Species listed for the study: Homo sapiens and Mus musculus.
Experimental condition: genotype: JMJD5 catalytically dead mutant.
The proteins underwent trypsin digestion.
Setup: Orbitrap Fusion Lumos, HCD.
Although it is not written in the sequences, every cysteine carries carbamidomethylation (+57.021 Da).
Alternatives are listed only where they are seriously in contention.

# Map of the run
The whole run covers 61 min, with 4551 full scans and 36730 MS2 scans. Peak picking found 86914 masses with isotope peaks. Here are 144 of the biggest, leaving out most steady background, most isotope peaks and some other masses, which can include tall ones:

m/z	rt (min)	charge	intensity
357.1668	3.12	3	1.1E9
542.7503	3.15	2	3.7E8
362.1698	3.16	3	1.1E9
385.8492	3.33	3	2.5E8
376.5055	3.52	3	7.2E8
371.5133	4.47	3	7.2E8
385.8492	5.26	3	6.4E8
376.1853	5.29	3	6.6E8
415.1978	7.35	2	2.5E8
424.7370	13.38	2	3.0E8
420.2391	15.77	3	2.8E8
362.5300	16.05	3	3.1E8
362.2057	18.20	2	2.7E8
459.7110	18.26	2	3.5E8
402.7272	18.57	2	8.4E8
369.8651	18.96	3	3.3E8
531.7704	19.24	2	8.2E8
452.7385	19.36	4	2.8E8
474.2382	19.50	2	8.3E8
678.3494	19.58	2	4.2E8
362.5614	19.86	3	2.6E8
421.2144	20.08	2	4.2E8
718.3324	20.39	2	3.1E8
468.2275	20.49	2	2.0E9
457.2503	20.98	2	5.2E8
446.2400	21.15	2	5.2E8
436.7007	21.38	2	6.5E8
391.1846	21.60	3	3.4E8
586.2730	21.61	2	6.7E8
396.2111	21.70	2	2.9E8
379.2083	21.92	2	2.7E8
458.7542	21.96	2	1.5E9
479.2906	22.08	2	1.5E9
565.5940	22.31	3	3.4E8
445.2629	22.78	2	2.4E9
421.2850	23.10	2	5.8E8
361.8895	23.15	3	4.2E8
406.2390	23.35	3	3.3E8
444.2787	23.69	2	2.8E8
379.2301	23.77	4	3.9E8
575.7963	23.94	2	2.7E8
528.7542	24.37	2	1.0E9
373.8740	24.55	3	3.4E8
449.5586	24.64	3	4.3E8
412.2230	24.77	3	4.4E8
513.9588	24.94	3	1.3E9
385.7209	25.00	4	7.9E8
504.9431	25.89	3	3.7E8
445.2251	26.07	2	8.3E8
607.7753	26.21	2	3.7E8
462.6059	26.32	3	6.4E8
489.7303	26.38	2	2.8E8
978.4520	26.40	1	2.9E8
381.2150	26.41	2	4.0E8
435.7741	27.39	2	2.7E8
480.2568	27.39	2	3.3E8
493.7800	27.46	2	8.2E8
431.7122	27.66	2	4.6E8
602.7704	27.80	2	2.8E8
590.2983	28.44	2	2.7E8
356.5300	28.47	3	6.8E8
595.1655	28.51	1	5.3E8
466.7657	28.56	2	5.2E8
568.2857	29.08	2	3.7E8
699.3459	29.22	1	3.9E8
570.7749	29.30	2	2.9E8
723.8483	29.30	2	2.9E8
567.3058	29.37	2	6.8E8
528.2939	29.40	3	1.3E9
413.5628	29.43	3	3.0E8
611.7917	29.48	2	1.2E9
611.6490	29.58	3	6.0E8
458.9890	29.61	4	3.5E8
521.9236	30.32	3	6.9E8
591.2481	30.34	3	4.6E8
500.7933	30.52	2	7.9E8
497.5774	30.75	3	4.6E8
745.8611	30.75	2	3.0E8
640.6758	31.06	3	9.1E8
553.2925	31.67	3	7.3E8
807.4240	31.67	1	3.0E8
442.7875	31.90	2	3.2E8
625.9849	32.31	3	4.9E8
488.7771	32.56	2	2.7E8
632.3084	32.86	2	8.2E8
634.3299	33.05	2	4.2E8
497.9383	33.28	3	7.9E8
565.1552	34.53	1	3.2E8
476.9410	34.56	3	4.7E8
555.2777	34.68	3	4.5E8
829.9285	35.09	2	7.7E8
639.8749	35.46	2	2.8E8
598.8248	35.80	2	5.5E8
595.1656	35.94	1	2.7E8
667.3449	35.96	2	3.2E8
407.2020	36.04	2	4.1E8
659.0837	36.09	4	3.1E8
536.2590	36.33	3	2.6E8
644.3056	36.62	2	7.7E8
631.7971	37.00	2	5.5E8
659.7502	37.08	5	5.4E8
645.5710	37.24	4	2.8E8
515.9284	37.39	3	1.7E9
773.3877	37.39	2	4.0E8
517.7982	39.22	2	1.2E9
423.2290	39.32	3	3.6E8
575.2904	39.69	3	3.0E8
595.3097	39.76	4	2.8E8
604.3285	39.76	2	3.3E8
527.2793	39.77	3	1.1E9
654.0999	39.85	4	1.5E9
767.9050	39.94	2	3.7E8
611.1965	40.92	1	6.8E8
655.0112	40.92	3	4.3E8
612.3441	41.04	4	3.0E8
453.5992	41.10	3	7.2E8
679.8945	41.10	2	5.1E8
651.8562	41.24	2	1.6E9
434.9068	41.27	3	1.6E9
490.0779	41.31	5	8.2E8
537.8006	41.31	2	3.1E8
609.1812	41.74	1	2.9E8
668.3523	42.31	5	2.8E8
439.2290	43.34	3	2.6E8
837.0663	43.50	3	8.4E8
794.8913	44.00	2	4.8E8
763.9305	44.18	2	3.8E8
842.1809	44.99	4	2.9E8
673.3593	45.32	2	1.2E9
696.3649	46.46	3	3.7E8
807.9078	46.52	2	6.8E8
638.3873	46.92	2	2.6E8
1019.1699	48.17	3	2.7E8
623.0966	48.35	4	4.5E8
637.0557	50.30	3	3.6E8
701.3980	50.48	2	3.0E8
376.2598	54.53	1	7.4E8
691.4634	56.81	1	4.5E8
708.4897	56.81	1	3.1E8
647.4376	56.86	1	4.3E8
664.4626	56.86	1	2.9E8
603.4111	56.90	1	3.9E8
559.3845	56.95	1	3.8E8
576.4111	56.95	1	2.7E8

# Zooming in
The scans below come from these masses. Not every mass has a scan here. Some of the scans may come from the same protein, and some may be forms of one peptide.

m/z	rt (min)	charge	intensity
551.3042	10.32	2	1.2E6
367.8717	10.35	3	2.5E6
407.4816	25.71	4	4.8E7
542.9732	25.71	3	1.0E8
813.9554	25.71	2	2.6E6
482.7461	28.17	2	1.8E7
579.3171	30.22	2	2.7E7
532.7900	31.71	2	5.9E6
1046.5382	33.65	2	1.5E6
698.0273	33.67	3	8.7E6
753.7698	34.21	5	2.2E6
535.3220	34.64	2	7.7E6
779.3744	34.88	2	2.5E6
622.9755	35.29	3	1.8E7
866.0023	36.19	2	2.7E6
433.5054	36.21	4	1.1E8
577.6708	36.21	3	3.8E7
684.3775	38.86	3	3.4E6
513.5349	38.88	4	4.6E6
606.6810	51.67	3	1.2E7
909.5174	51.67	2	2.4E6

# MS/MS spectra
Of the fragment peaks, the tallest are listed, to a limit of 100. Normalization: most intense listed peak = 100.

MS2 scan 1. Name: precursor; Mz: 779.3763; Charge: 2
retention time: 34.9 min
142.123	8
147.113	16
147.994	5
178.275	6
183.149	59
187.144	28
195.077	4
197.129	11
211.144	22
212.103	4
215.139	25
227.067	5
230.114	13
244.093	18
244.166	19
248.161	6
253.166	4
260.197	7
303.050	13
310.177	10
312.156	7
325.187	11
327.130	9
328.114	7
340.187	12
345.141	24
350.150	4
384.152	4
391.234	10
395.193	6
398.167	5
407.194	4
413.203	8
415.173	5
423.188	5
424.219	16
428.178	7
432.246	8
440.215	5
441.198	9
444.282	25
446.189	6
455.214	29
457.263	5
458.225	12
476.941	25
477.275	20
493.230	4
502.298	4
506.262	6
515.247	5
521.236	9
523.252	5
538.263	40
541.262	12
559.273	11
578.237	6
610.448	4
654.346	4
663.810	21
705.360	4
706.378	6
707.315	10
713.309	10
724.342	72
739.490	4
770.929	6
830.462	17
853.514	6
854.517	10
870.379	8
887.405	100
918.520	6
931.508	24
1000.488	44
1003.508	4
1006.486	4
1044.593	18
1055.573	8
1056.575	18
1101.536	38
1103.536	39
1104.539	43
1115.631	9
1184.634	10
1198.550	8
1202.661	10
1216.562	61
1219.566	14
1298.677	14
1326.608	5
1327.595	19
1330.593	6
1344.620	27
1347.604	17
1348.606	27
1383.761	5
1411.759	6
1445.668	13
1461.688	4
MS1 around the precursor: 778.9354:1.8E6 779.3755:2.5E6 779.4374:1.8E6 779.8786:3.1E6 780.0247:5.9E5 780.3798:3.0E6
Candidates:
1) PIEDPANDTVDFPK (99%)
From: Catenin delta-1 (CTNND1, O60716)
Annotated peaks: 147.11 [y1], 183.15 [a2], 211.14 [b2], 244.17 [y2], 340.19 [b3], 391.23 [y3], 455.21 [b4], 506.26 [y4], 706.38 [y6], 1006.49 [y9], 1103.54 [y10], 1104.54 [y10 13C], 1347.60 [y12], 1348.61 [y12 13C]

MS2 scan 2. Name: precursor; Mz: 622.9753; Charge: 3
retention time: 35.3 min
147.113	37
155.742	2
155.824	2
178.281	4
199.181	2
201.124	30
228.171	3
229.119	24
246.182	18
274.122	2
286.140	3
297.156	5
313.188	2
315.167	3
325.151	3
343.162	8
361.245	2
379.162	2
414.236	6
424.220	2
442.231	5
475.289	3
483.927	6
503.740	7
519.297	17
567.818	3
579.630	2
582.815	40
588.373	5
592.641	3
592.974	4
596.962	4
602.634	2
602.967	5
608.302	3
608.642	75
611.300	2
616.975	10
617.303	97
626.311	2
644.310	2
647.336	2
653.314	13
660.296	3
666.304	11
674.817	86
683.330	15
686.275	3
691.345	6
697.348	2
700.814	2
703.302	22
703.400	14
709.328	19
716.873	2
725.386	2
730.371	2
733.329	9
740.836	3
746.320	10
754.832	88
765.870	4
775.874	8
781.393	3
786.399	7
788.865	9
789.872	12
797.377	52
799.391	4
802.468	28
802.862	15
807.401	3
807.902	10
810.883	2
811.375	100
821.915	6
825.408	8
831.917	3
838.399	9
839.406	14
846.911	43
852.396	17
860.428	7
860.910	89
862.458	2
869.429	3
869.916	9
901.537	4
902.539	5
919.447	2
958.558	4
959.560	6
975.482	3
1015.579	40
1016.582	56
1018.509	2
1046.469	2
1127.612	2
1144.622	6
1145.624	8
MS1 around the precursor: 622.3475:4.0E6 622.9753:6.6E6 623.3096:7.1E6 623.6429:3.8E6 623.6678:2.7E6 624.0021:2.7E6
Candidates:
1) (+43.01)-SGTEREFRGLGDCLVK (75%)
From: ADP/ATP translocase 3 (SLC25A6, P12236), if the peptide is right
Annotated peaks: 147.11 [y1], 228.17 [y2-H2O], 246.18 [y2], 274.12 [internal-CL], 286.14 [internal-LGD], 343.16 [internal-GLGD], 503.74 [b8(2+)], 519.30 [y4], 579.63 [y15(3+)], 582.82 [y10(2+)], 608.30 [b11-H2O(2+)], 616.98 [prec-H2O(3+)], 617.30 [b11(2+)], 647.34 [y11(2+)], 666.30 [b12-NH3(2+)], 674.82 [b12(2+)], 686.28 [b6-NH3], 691.35 [y6], 703.30 [b6], 716.87 [y12-NH3(2+)], 725.39 [y12(2+)], 746.32 [b13-NH3(2+)], 754.83 [b13(2+)], 781.39 [y13-NH3(2+)], 802.86 [b14-NH3(2+)], 811.38 [b14(2+)], 831.92 [y14-NH3(2+)], 852.40 [b15-NH3(2+)], 860.43 [y15-NH3(2+)], 860.91 [b15(2+)], 1046.47 [b9-NH3]

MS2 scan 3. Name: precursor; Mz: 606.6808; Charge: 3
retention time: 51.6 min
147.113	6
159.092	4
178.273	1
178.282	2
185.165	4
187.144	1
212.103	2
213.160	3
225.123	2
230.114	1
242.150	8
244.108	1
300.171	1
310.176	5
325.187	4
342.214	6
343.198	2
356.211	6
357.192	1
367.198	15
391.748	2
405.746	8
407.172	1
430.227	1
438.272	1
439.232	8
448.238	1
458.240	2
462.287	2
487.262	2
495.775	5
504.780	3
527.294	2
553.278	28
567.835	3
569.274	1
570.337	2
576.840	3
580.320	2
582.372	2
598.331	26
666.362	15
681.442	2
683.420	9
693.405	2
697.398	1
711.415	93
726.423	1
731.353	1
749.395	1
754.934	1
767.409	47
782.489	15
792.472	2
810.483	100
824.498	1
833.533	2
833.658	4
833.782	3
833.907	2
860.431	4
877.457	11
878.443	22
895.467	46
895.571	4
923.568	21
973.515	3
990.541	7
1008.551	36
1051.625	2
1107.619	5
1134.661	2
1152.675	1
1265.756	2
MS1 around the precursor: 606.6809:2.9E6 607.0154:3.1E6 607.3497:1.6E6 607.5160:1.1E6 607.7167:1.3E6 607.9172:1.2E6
Candidates:
1) EVRAAALVLQTIWGYK (99%)
From: Catenin delta-1 (CTNND1, O60716)
Annotated peaks: 147.11 [y1], 159.09 [Imm-W], 185.17 [internal-LV-CO], 212.10 [internal-QT-H2O], 213.16 [internal-LV], 230.11 [internal-QT], 242.15 [internal-LQ], 244.11 [internal-WG], 300.17 [internal-IW], 310.18 [y2], 325.19 [internal-LQT-H2O], 343.20 [internal-LQT], 356.21 [b7(2+)], 357.19 [internal-IWG], 367.20 [y3], 405.75 [b8(2+)], 407.17 [internal-WGY], 439.23 [b4-NH3], 448.24 [y7(2+)], 458.24 [internal-TIWG], 462.29 [b9(2+)], 495.78 [y8-H2O(2+)], 504.78 [y8(2+)], 527.29 [b5], 553.28 [y4], 567.84 [b11-H2O(2+)], 570.34 [a6], 576.84 [b11(2+)], 580.32 [b6-H2O], 598.33 [b6], 666.36 [y5], 683.42 [a7], 693.41 [b7-H2O], 711.42 [b7], 726.42 [b13(2+)], 749.40 [y6-H2O], 754.93 [b14(2+)], 767.41 [y6], 782.49 [a8], 792.47 [b8-H2O], 810.48 [b8], 877.46 [y7-H2O], 878.44 [y7-NH3], 895.47 [y7], 895.57 [a9], 923.57 [b9], 990.54 [y8-H2O], 1008.55 [y8], 1051.63 [b10], 1107.62 [y9], 1134.66 [b11-H2O], 1152.68 [b11], 1265.76 [b12]

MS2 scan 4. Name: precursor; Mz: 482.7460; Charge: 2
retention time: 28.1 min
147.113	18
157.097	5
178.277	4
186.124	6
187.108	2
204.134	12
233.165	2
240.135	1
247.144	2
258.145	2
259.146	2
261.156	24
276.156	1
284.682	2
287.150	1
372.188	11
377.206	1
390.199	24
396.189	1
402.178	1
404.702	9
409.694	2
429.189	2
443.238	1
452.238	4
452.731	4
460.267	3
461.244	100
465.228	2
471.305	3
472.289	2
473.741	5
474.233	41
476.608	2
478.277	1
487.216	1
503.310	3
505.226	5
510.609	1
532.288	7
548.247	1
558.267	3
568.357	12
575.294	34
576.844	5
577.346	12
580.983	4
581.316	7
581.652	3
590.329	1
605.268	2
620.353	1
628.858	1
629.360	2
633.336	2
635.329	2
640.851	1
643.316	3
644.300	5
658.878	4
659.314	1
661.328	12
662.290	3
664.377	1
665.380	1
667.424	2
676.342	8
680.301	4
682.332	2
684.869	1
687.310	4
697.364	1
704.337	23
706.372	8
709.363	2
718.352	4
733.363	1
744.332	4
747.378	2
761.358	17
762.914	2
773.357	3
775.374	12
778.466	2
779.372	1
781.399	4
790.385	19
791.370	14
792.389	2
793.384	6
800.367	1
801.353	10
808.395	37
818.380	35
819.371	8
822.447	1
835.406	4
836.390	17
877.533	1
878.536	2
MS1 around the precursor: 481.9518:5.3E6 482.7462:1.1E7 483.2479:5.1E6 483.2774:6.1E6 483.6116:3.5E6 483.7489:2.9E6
Candidates:
1) (+43.01)-IFRDEGGK (90%)
From: ADP/ATP translocase 3 (SLC25A6, P12236)
Annotated peaks: 147.11 [y1], 157.10 [b1], 186.12 [y2-H2O], 187.11 [y2-NH3], 204.13 [y2], 261.16 [y3], 372.19 [y4-H2O], 390.20 [y4], 396.19 [y7-NH3(2+)], 404.70 [y7(2+)], 409.69 [b7(2+)], 443.24 [b3-NH3], 460.27 [b3], 473.74 [prec-H2O(2+)], 474.23 [prec-NH3(2+)], 487.22 [y5-H2O], 505.23 [y5], 548.25 [internal-FRDE], 558.27 [b4-NH3], 575.29 [b4], 643.32 [y6-H2O], 644.30 [y6-NH3], 661.33 [y6], 676.34 [a5], 687.31 [b5-NH3], 704.34 [b5], 733.36 [a6], 744.33 [b6-NH3], 761.36 [b6], 790.39 [y7-H2O], 791.37 [y7-NH3], 800.37 [b7-H2O], 801.35 [b7-NH3], 808.40 [y7], 818.38 [b7]

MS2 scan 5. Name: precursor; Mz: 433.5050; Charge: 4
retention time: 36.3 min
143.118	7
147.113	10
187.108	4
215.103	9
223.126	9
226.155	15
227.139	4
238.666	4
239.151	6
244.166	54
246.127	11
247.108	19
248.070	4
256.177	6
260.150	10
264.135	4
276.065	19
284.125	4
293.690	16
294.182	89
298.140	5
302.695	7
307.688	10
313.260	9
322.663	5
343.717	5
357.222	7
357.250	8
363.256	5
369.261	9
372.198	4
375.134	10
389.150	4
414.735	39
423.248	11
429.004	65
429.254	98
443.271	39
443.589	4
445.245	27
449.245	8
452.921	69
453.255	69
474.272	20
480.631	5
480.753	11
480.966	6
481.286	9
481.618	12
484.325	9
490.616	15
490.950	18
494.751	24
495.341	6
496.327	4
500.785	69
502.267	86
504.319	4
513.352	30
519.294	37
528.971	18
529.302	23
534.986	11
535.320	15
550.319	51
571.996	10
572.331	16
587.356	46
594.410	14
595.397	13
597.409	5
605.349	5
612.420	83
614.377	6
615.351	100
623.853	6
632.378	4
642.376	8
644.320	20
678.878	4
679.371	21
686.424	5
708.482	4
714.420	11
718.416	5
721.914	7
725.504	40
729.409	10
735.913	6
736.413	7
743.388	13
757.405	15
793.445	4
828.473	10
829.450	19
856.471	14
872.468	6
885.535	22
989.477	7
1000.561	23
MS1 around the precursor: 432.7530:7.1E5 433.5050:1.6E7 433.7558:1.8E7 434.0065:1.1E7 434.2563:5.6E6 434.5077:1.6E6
Candidates:
1) QYK(+42.05)GIVDCIVRIPK (85%)
From: ADP/ATP translocase 3 (SLC25A6, P12236)
Annotated peaks: 147.11 [y1], 187.11 [internal-VD-CO], 215.10 [internal-VD], 223.13 [b3-NH3(2+)], 226.16 [y2-H2O], 227.14 [y2-NH3], 244.17 [y2], 248.07 [internal-DC-CO], 256.18 [internal-VR], 260.15 [b4(2+)], 264.14 [a2], 276.07 [internal-DC], 307.69 [b5-H2O(2+)], 357.22 [b6-H2O(2+)], 357.25 [y3], 363.26 [y6(2+)], 369.26 [internal-IVR], 375.13 [internal-VDC], 389.15 [internal-DCI], 414.74 [b7-H2O(2+)], 429.00 [prec-H2O(4+)], 429.25 [prec-NH3(4+)], 443.27 [y7(2+)], 445.25 [b3-NH3], 480.63 [y12(3+)], 480.97 [y12(3+) 13C], 494.75 [b8-H2O(2+)], 495.34 [y4-H2O], 496.33 [y4-NH3], 500.79 [y8(2+)], 502.27 [b4-NH3], 504.32 [internal-YK(+42.05)GI], 513.35 [y4], 519.29 [b4], 528.97 [b13(3+)], 529.30 [b13(3+) 13C], 534.99 [y13(3+)], 535.32 [y13(3+) 13C], 550.32 [y9(2+)], 595.40 [y5-NH3], 612.42 [y5], 615.35 [b5-NH3], 632.38 [b5], 678.88 [b11-H2O(2+)], 679.37 [b11-NH3(2+)], 708.48 [y6-NH3], 714.42 [b6-NH3], 725.50 [y6], 735.91 [b12-NH3(2+)], 736.41 [b12-NH3(2+) 13C], 829.45 [b7-NH3], 885.54 [y7], 989.48 [b8-NH3], 1000.56 [y8]

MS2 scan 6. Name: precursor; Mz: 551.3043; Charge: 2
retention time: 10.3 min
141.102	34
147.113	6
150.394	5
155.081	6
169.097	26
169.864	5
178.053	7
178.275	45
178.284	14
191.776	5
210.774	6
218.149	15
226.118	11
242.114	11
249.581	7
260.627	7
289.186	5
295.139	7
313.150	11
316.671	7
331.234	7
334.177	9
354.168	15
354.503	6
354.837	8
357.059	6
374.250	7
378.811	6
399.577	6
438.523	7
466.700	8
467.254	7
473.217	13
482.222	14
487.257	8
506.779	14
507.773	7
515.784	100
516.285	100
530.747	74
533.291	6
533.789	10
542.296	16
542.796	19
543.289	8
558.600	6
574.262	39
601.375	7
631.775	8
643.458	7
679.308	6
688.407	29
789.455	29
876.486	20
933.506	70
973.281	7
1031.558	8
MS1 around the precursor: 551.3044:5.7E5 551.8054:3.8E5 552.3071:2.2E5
Candidates:
1) APGSTSNLARK (99%)
From: G2 and S phase-expressed protein 1 (GTSE1, Q9NYZ3)
Annotated peaks: 141.10 [a2], 147.11 [y1], 155.08 [internal-PG], 169.10 [b2], 226.12 [b3], 242.11 [internal-PGS], 295.14 [b4-H2O], 313.15 [b4], 374.25 [y3], 467.25 [y9(2+)], 506.78 [y10-H2O(2+)], 515.78 [y10(2+)], 516.29 [y10(2+) 13C], 542.30 [prec-H2O(2+)], 542.80 [prec-H2O(2+) 13C], 601.38 [y5], 688.41 [y6], 789.46 [y7], 876.49 [y8], 933.51 [y9]

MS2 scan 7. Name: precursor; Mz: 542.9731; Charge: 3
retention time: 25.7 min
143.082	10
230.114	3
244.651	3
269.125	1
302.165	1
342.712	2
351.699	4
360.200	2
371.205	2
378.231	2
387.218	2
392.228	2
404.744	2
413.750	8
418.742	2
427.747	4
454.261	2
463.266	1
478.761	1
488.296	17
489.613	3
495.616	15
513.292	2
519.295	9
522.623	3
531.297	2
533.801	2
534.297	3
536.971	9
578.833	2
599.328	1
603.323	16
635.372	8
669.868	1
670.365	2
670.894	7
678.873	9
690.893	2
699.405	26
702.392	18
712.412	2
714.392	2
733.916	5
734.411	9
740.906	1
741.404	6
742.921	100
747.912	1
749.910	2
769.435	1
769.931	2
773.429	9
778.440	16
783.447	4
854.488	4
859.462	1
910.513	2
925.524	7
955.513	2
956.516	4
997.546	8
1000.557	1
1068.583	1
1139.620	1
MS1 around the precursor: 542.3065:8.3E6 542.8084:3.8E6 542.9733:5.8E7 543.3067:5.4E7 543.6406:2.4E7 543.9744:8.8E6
Candidates:
1) AASGALRNLAVDARNK (99%)
From: Catenin delta-1 (CTNND1, O60716)
Annotated peaks: 143.08 [b2], 230.11 [b3], 244.65 [y4(2+)], 269.13 [b4-H2O], 302.17 [y5(2+)], 351.70 [y6(2+)], 371.21 [b8(2+)], 387.22 [y7(2+)], 418.74 [b9-H2O(2+)], 427.75 [b9(2+)], 454.26 [b10-H2O(2+)], 463.27 [b10(2+)], 488.30 [y4], 495.62 [y14(3+)], 519.30 [y15(3+)], 536.97 [prec-H2O(3+)], 578.83 [y10(2+)], 603.32 [y5], 635.37 [y11(2+)], 670.89 [y12(2+)], 690.89 [y13-NH3(2+)], 699.41 [y13(2+)], 702.39 [y6], 733.92 [y14-H2O(2+)], 734.41 [y14-NH3(2+)], 740.91 [b15(2+)], 741.40 [b8], 742.92 [y14(2+)], 769.44 [y15-H2O(2+)], 769.93 [y15-NH3(2+)], 773.43 [y7], 778.44 [y15(2+)], 854.49 [b9], 925.52 [b10], 1000.56 [y9], 1139.62 [b12]

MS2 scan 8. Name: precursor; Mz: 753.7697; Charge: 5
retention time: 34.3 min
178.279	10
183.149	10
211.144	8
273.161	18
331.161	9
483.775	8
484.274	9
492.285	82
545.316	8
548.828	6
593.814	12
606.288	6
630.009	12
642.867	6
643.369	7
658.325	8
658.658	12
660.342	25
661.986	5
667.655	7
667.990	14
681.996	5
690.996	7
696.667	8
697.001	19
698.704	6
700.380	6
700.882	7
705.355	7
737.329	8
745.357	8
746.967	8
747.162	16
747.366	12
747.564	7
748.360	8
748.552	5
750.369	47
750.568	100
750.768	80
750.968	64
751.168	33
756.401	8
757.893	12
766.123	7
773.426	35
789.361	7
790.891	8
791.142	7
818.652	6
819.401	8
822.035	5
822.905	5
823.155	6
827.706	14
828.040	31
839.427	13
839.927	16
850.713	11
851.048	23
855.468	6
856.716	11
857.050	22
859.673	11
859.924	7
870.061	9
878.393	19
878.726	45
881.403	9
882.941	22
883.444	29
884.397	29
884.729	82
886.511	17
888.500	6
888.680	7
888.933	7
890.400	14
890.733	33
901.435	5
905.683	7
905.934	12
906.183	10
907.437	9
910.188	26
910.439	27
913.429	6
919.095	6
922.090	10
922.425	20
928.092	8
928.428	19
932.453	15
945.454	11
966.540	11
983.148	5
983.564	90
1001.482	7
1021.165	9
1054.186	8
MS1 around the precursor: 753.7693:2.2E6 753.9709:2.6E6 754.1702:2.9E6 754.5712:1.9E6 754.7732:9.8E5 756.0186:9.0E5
Candidates:
1) KSDFQVNLNNASRSQSSHSYDDSTLPLIDRNQK (99%)
From: Catenin delta-1 (CTNND1, O60716)
Annotated peaks: 273.16 [y4(2+)], 331.16 [b3], 483.78 [y8-NH3(2+)], 484.27 [y8-NH3(2+) 13C], 492.29 [y8(2+)], 545.32 [y4], 548.83 [y9(2+)], 606.29 [b5], 642.87 [y11(2+)], 643.37 [y11(2+) 13C], 660.34 [y5], 667.66 [b18(3+)], 667.99 [b18(3+) 13C], 696.67 [b19(3+)], 697.00 [b19(3+) 13C], 700.38 [y12(2+)], 700.88 [y12(2+) 13C], 705.36 [b6], 750.37 [prec-NH3(5+)], 750.57 [prec-NH3(5+) 13C], 750.77 [prec-NH3(5+) 13C2], 750.97 [prec-NH3(5+) 13C3], 756.40 [y6-NH3], 757.89 [y13(2+)], 773.43 [y6], 789.36 [b21(3+)], 819.40 [b7], 827.71 [b22(3+)], 828.04 [b22(3+) 13C], 839.43 [y14(2+)], 839.93 [y14(2+) 13C], 856.72 [b23(3+)], 857.05 [b23(3+) 13C], 882.94 [y15(2+)], 883.44 [y15(2+) 13C], 886.51 [y7], 888.93 [b16(2+)], 890.40 [b24(3+)], 890.73 [b24(3+) 13C], 928.09 [b25(3+)], 928.43 [b25(3+) 13C], 932.45 [b17(2+)], 966.54 [y8-NH3], 983.56 [y8]

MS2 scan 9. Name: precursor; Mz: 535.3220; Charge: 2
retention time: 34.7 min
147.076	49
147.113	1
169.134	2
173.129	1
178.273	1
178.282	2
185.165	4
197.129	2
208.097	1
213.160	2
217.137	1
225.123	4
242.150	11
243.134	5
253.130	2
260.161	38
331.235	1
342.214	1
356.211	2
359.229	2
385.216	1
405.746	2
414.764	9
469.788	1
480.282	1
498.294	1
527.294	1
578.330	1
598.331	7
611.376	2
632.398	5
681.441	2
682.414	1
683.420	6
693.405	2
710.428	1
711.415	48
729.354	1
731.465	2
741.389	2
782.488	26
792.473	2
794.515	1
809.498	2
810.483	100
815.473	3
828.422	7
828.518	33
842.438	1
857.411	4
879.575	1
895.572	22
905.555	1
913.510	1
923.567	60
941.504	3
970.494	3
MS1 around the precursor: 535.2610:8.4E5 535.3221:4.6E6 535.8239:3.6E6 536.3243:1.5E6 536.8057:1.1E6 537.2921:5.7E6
Relative to scan 3, this peptide measures about 748.39 Da lighter. Recurring here: that scan's b5, b6, b7, b7(2+), b8, b8(2+) and b9. Shifted by that mass: that scan's y7 to 147.08 (y1 here), y8 to 260.16 (y2 here), y9 to 359.23 (y3 here).
Candidates:
1) EVRAAALVLQ (99%)
From: Catenin delta-1 (CTNND1, O60716)
Annotated peaks: 147.08 [y1], 185.17 [internal-LV-CO], 213.16 [internal-LV], 242.15 [y2-H2O], 243.13 [y2-NH3], 260.16 [y2], 356.21 [b7(2+)], 359.23 [y3], 385.22 [b3], 405.75 [b8(2+)], 527.29 [b5], 598.33 [b6], 683.42 [a7], 693.41 [b7-H2O], 711.42 [b7], 782.49 [a8], 792.47 [b8-H2O], 810.48 [b8], 895.57 [a9], 905.56 [b9-H2O], 923.57 [b9]

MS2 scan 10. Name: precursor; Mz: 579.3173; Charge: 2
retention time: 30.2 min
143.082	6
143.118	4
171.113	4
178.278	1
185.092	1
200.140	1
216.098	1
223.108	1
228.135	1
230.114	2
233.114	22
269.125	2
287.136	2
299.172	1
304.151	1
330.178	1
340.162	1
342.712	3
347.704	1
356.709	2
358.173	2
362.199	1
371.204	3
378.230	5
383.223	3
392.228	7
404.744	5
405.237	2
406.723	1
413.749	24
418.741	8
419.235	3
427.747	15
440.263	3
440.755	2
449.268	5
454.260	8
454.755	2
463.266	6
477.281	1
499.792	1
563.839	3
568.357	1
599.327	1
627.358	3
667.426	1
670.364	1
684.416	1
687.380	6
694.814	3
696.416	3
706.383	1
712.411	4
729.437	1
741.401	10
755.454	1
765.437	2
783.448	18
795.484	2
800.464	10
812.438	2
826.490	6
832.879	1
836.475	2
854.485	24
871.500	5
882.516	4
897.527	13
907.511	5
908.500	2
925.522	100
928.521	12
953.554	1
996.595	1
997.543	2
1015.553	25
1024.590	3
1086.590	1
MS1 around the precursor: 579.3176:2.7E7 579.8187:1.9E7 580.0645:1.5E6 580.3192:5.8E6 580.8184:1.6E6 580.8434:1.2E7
Against scan 7, the neutral mass is about 469.28 Da lighter. Recurring here: scan 7's b2, b3, b8, b8(2+), b9, b9(2+), b10 and b10(2+). Shifted by that mass: that scan's y6 to 233.11 (y2 here), y7 to 304.15 (y3 here).
Candidates:
1) AASGALRNLAVD (99%)
From: Catenin delta-1 (CTNND1, O60716)
Annotated peaks: 143.08 [b2], 143.12 [internal-AV-CO], 171.11 [internal-AV], 200.14 [internal-NL-CO], 216.10 [internal-ASG], 228.14 [internal-NL], 230.11 [b3], 233.11 [y2], 269.13 [b4-H2O], 287.14 [b4], 299.17 [internal-NLA], 304.15 [y3], 330.18 [a5], 340.16 [b5-H2O], 358.17 [b5], 362.20 [b8-H2O(2+)], 371.20 [b8(2+)], 418.74 [b9-H2O(2+)], 419.24 [b9-NH3(2+)], 427.75 [b9(2+)], 454.26 [b10-H2O(2+)], 454.76 [b10-NH3(2+)], 463.27 [b10(2+)], 627.36 [b7], 687.38 [y6], 741.40 [b8], 800.46 [y7], 826.49 [a9], 836.48 [b9-H2O], 854.49 [b9], 871.50 [y8], 897.53 [a10], 907.51 [b10-H2O], 908.50 [b10-NH3], 925.52 [b10], 928.52 [y9], 996.60 [a11], 997.54 [y10-H2O], 1015.55 [y10], 1024.59 [b11], 1086.59 [y11]

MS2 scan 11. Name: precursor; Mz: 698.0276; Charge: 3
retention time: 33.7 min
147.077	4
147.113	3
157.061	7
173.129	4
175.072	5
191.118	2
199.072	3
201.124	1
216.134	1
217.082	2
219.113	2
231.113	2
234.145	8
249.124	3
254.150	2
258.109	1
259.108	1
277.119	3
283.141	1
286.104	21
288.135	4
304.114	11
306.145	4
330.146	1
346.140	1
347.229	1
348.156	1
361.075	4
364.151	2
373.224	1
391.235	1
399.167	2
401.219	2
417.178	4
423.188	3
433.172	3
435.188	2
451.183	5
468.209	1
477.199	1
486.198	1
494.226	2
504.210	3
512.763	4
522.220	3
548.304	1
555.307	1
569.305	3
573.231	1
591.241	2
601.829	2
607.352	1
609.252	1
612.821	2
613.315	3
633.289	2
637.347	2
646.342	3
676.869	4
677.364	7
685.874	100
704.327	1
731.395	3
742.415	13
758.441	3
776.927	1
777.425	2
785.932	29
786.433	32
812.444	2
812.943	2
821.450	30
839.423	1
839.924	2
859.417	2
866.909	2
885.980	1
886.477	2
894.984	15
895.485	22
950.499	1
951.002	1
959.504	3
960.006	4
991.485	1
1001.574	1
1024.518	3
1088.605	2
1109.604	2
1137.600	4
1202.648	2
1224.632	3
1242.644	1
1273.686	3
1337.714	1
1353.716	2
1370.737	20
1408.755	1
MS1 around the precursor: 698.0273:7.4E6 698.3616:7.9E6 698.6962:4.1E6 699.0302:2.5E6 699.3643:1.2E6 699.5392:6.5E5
Candidates:
1) SSEFASIPANSSRPLSNISK (99%)
From: G2 and S phase-expressed protein 1 (GTSE1, Q9NYZ3)
Annotated peaks: 147.08 [a2], 147.11 [y1], 157.06 [b2-H2O], 173.13 [internal-SI-CO], 175.07 [b2], 191.12 [internal-FA-CO], 199.07 [internal-SE-H2O], 201.12 [internal-SI], 216.13 [y2-H2O], 217.08 [internal-SE], 219.11 [internal-FA], 234.15 [y2], 249.12 [internal-EF-CO], 259.11 [internal-EF-H2O], 277.12 [internal-EF], 283.14 [internal-PAN], 286.10 [b3-H2O], 288.14 [internal-FAS-H2O], 304.11 [b3], 306.15 [internal-FAS], 330.15 [internal-EFA-H2O], 346.14 [internal-SEF-H2O], 347.23 [y3], 348.16 [internal-EFA], 364.15 [internal-SEF], 423.19 [a4], 433.17 [b4-H2O], 435.19 [internal-SEFA], 451.18 [b4], 494.23 [a5], 504.21 [b5-H2O], 522.22 [b5], 548.30 [y5], 591.24 [b6-H2O], 601.83 [y11(2+)], 609.25 [b6], 637.35 [y12(2+)], 676.87 [y13-H2O(2+)], 677.36 [y13-NH3(2+)], 685.87 [y13(2+)], 704.33 [b7-H2O], 742.42 [y14(2+)], 758.44 [y7], 776.93 [y15-H2O(2+)], 777.43 [y15-NH3(2+)], 785.93 [y15(2+)], 786.43 [y15(2+) 13C], 812.44 [y16-H2O(2+)], 812.94 [y16-NH3(2+)], 821.45 [y16(2+)], 885.98 [y17-H2O(2+)], 886.48 [y17-NH3(2+)], 894.98 [y17(2+)], 895.49 [y17(2+) 13C], 950.50 [y18-H2O(2+)], 951.00 [y18-H2O(2+) 13C], 959.50 [y18(2+)], 960.01 [y18(2+) 13C], 1001.57 [y9], 1088.61 [y10], 1202.65 [y11], 1273.69 [y12], 1353.72 [y13-NH3], 1370.74 [y13]

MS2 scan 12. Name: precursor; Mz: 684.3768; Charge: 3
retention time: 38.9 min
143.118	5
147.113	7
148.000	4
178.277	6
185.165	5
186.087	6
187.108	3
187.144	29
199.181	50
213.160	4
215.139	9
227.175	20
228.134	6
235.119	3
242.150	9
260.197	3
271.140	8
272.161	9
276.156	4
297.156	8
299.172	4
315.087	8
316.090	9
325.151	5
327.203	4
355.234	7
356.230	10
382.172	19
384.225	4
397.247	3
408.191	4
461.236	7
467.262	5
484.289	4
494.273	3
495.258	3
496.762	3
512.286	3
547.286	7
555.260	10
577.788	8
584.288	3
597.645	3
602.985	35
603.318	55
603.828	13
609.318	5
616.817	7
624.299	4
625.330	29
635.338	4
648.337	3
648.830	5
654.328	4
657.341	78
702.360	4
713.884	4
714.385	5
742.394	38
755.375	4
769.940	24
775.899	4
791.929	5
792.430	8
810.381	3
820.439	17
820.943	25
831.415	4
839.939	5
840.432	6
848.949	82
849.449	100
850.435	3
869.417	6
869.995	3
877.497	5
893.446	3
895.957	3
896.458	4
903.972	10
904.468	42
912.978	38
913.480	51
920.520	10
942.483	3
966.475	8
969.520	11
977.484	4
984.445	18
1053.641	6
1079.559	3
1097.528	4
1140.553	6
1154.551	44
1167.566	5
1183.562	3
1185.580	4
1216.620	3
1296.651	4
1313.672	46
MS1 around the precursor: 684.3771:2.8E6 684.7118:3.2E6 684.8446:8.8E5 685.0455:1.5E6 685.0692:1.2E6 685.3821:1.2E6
Candidates:
1) ILQGGVGIPHIRWYGQEK (99%)
From: Casein kinase I isoform alpha (CSNK1A1, P48729)
Annotated peaks: 147.11 [y1], 186.09 [internal-QG], 199.18 [a2], 227.18 [b2], 235.12 [internal-PH], 242.15 [internal-LQ], 271.14 [internal-GGVG], 276.16 [y2], 299.17 [internal-LQG], 327.20 [internal-GVGI], 355.23 [b3], 461.24 [y4], 624.30 [y5], 648.34 [y10-H2O(2+)], 648.83 [y10-NH3(2+)], 657.34 [y10(2+)], 713.88 [y11(2+)], 714.39 [y11(2+) 13C], 742.39 [y12(2+)], 791.93 [y13(2+)], 792.43 [y13(2+) 13C], 810.38 [y6], 820.44 [y14(2+)], 820.94 [y14(2+) 13C], 839.94 [y15-H2O(2+)], 840.43 [y15-NH3(2+)], 848.95 [y15(2+)], 849.45 [y15(2+) 13C], 903.97 [y16-H2O(2+)], 904.47 [y16-NH3(2+)], 912.98 [y16(2+)], 913.48 [y16(2+) 13C], 966.48 [y7], 969.52 [y17(2+)], 1079.56 [y8], 1216.62 [y9], 1296.65 [y10-NH3], 1313.67 [y10]

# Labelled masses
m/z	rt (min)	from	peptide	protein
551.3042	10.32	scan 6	APGSTSNLARK	GTSE1
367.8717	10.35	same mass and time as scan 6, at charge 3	APGSTSNLARK	GTSE1
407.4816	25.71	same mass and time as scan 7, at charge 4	AASGALRNLAVDARNK	CTNND1
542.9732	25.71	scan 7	AASGALRNLAVDARNK	CTNND1
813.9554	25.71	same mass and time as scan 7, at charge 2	AASGALRNLAVDARNK	CTNND1
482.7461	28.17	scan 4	(+43.01)-IFRDEGGK	SLC25A6
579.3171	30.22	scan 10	AASGALRNLAVD	CTNND1
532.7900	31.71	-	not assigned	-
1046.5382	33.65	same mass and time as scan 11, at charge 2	SSEFASIPANSSRPLSNISK	GTSE1
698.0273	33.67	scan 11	SSEFASIPANSSRPLSNISK	GTSE1
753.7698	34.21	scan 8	KSDFQVNLNNASRSQSSHSYDDSTLPLIDRNQK	CTNND1
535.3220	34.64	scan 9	EVRAAALVLQ	CTNND1
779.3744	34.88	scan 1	PIEDPANDTVDFPK	CTNND1
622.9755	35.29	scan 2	(+43.01)-SGTEREFRGLGDCLVK (uncertain)	SLC25A6, if the peptide is right
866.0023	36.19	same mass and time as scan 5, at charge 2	QYK(+42.05)GIVDCIVRIPK	SLC25A6
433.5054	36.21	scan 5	QYK(+42.05)GIVDCIVRIPK	SLC25A6
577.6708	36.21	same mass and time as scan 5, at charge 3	QYK(+42.05)GIVDCIVRIPK	SLC25A6
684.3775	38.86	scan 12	ILQGGVGIPHIRWYGQEK	CSNK1A1
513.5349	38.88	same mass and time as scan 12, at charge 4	ILQGGVGIPHIRWYGQEK	CSNK1A1
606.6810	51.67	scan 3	EVRAAALVLQTIWGYK	CTNND1
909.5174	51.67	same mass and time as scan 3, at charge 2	EVRAAALVLQTIWGYK	CTNND1

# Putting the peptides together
- Scans 1, 3, 7, 8, 9 and 10: 6 peptides of Catenin delta-1 (CTNND1, O60716). These scans cover residues 635-648, 729-744, 818-833 and 846-878 of its 968 residues.
- Scans 4 and 5: 2 peptides of ADP/ATP translocase 3 (SLC25A6, P12236). These scans cover residues 50-63 and 261-268 of its 298 residues. Scan 2 may belong here too.
- Scans 6 and 11: 2 peptides of G2 and S phase-expressed protein 1 (GTSE1, Q9NYZ3). These scans cover residues 319-329 and 353-372 of its 739 residues.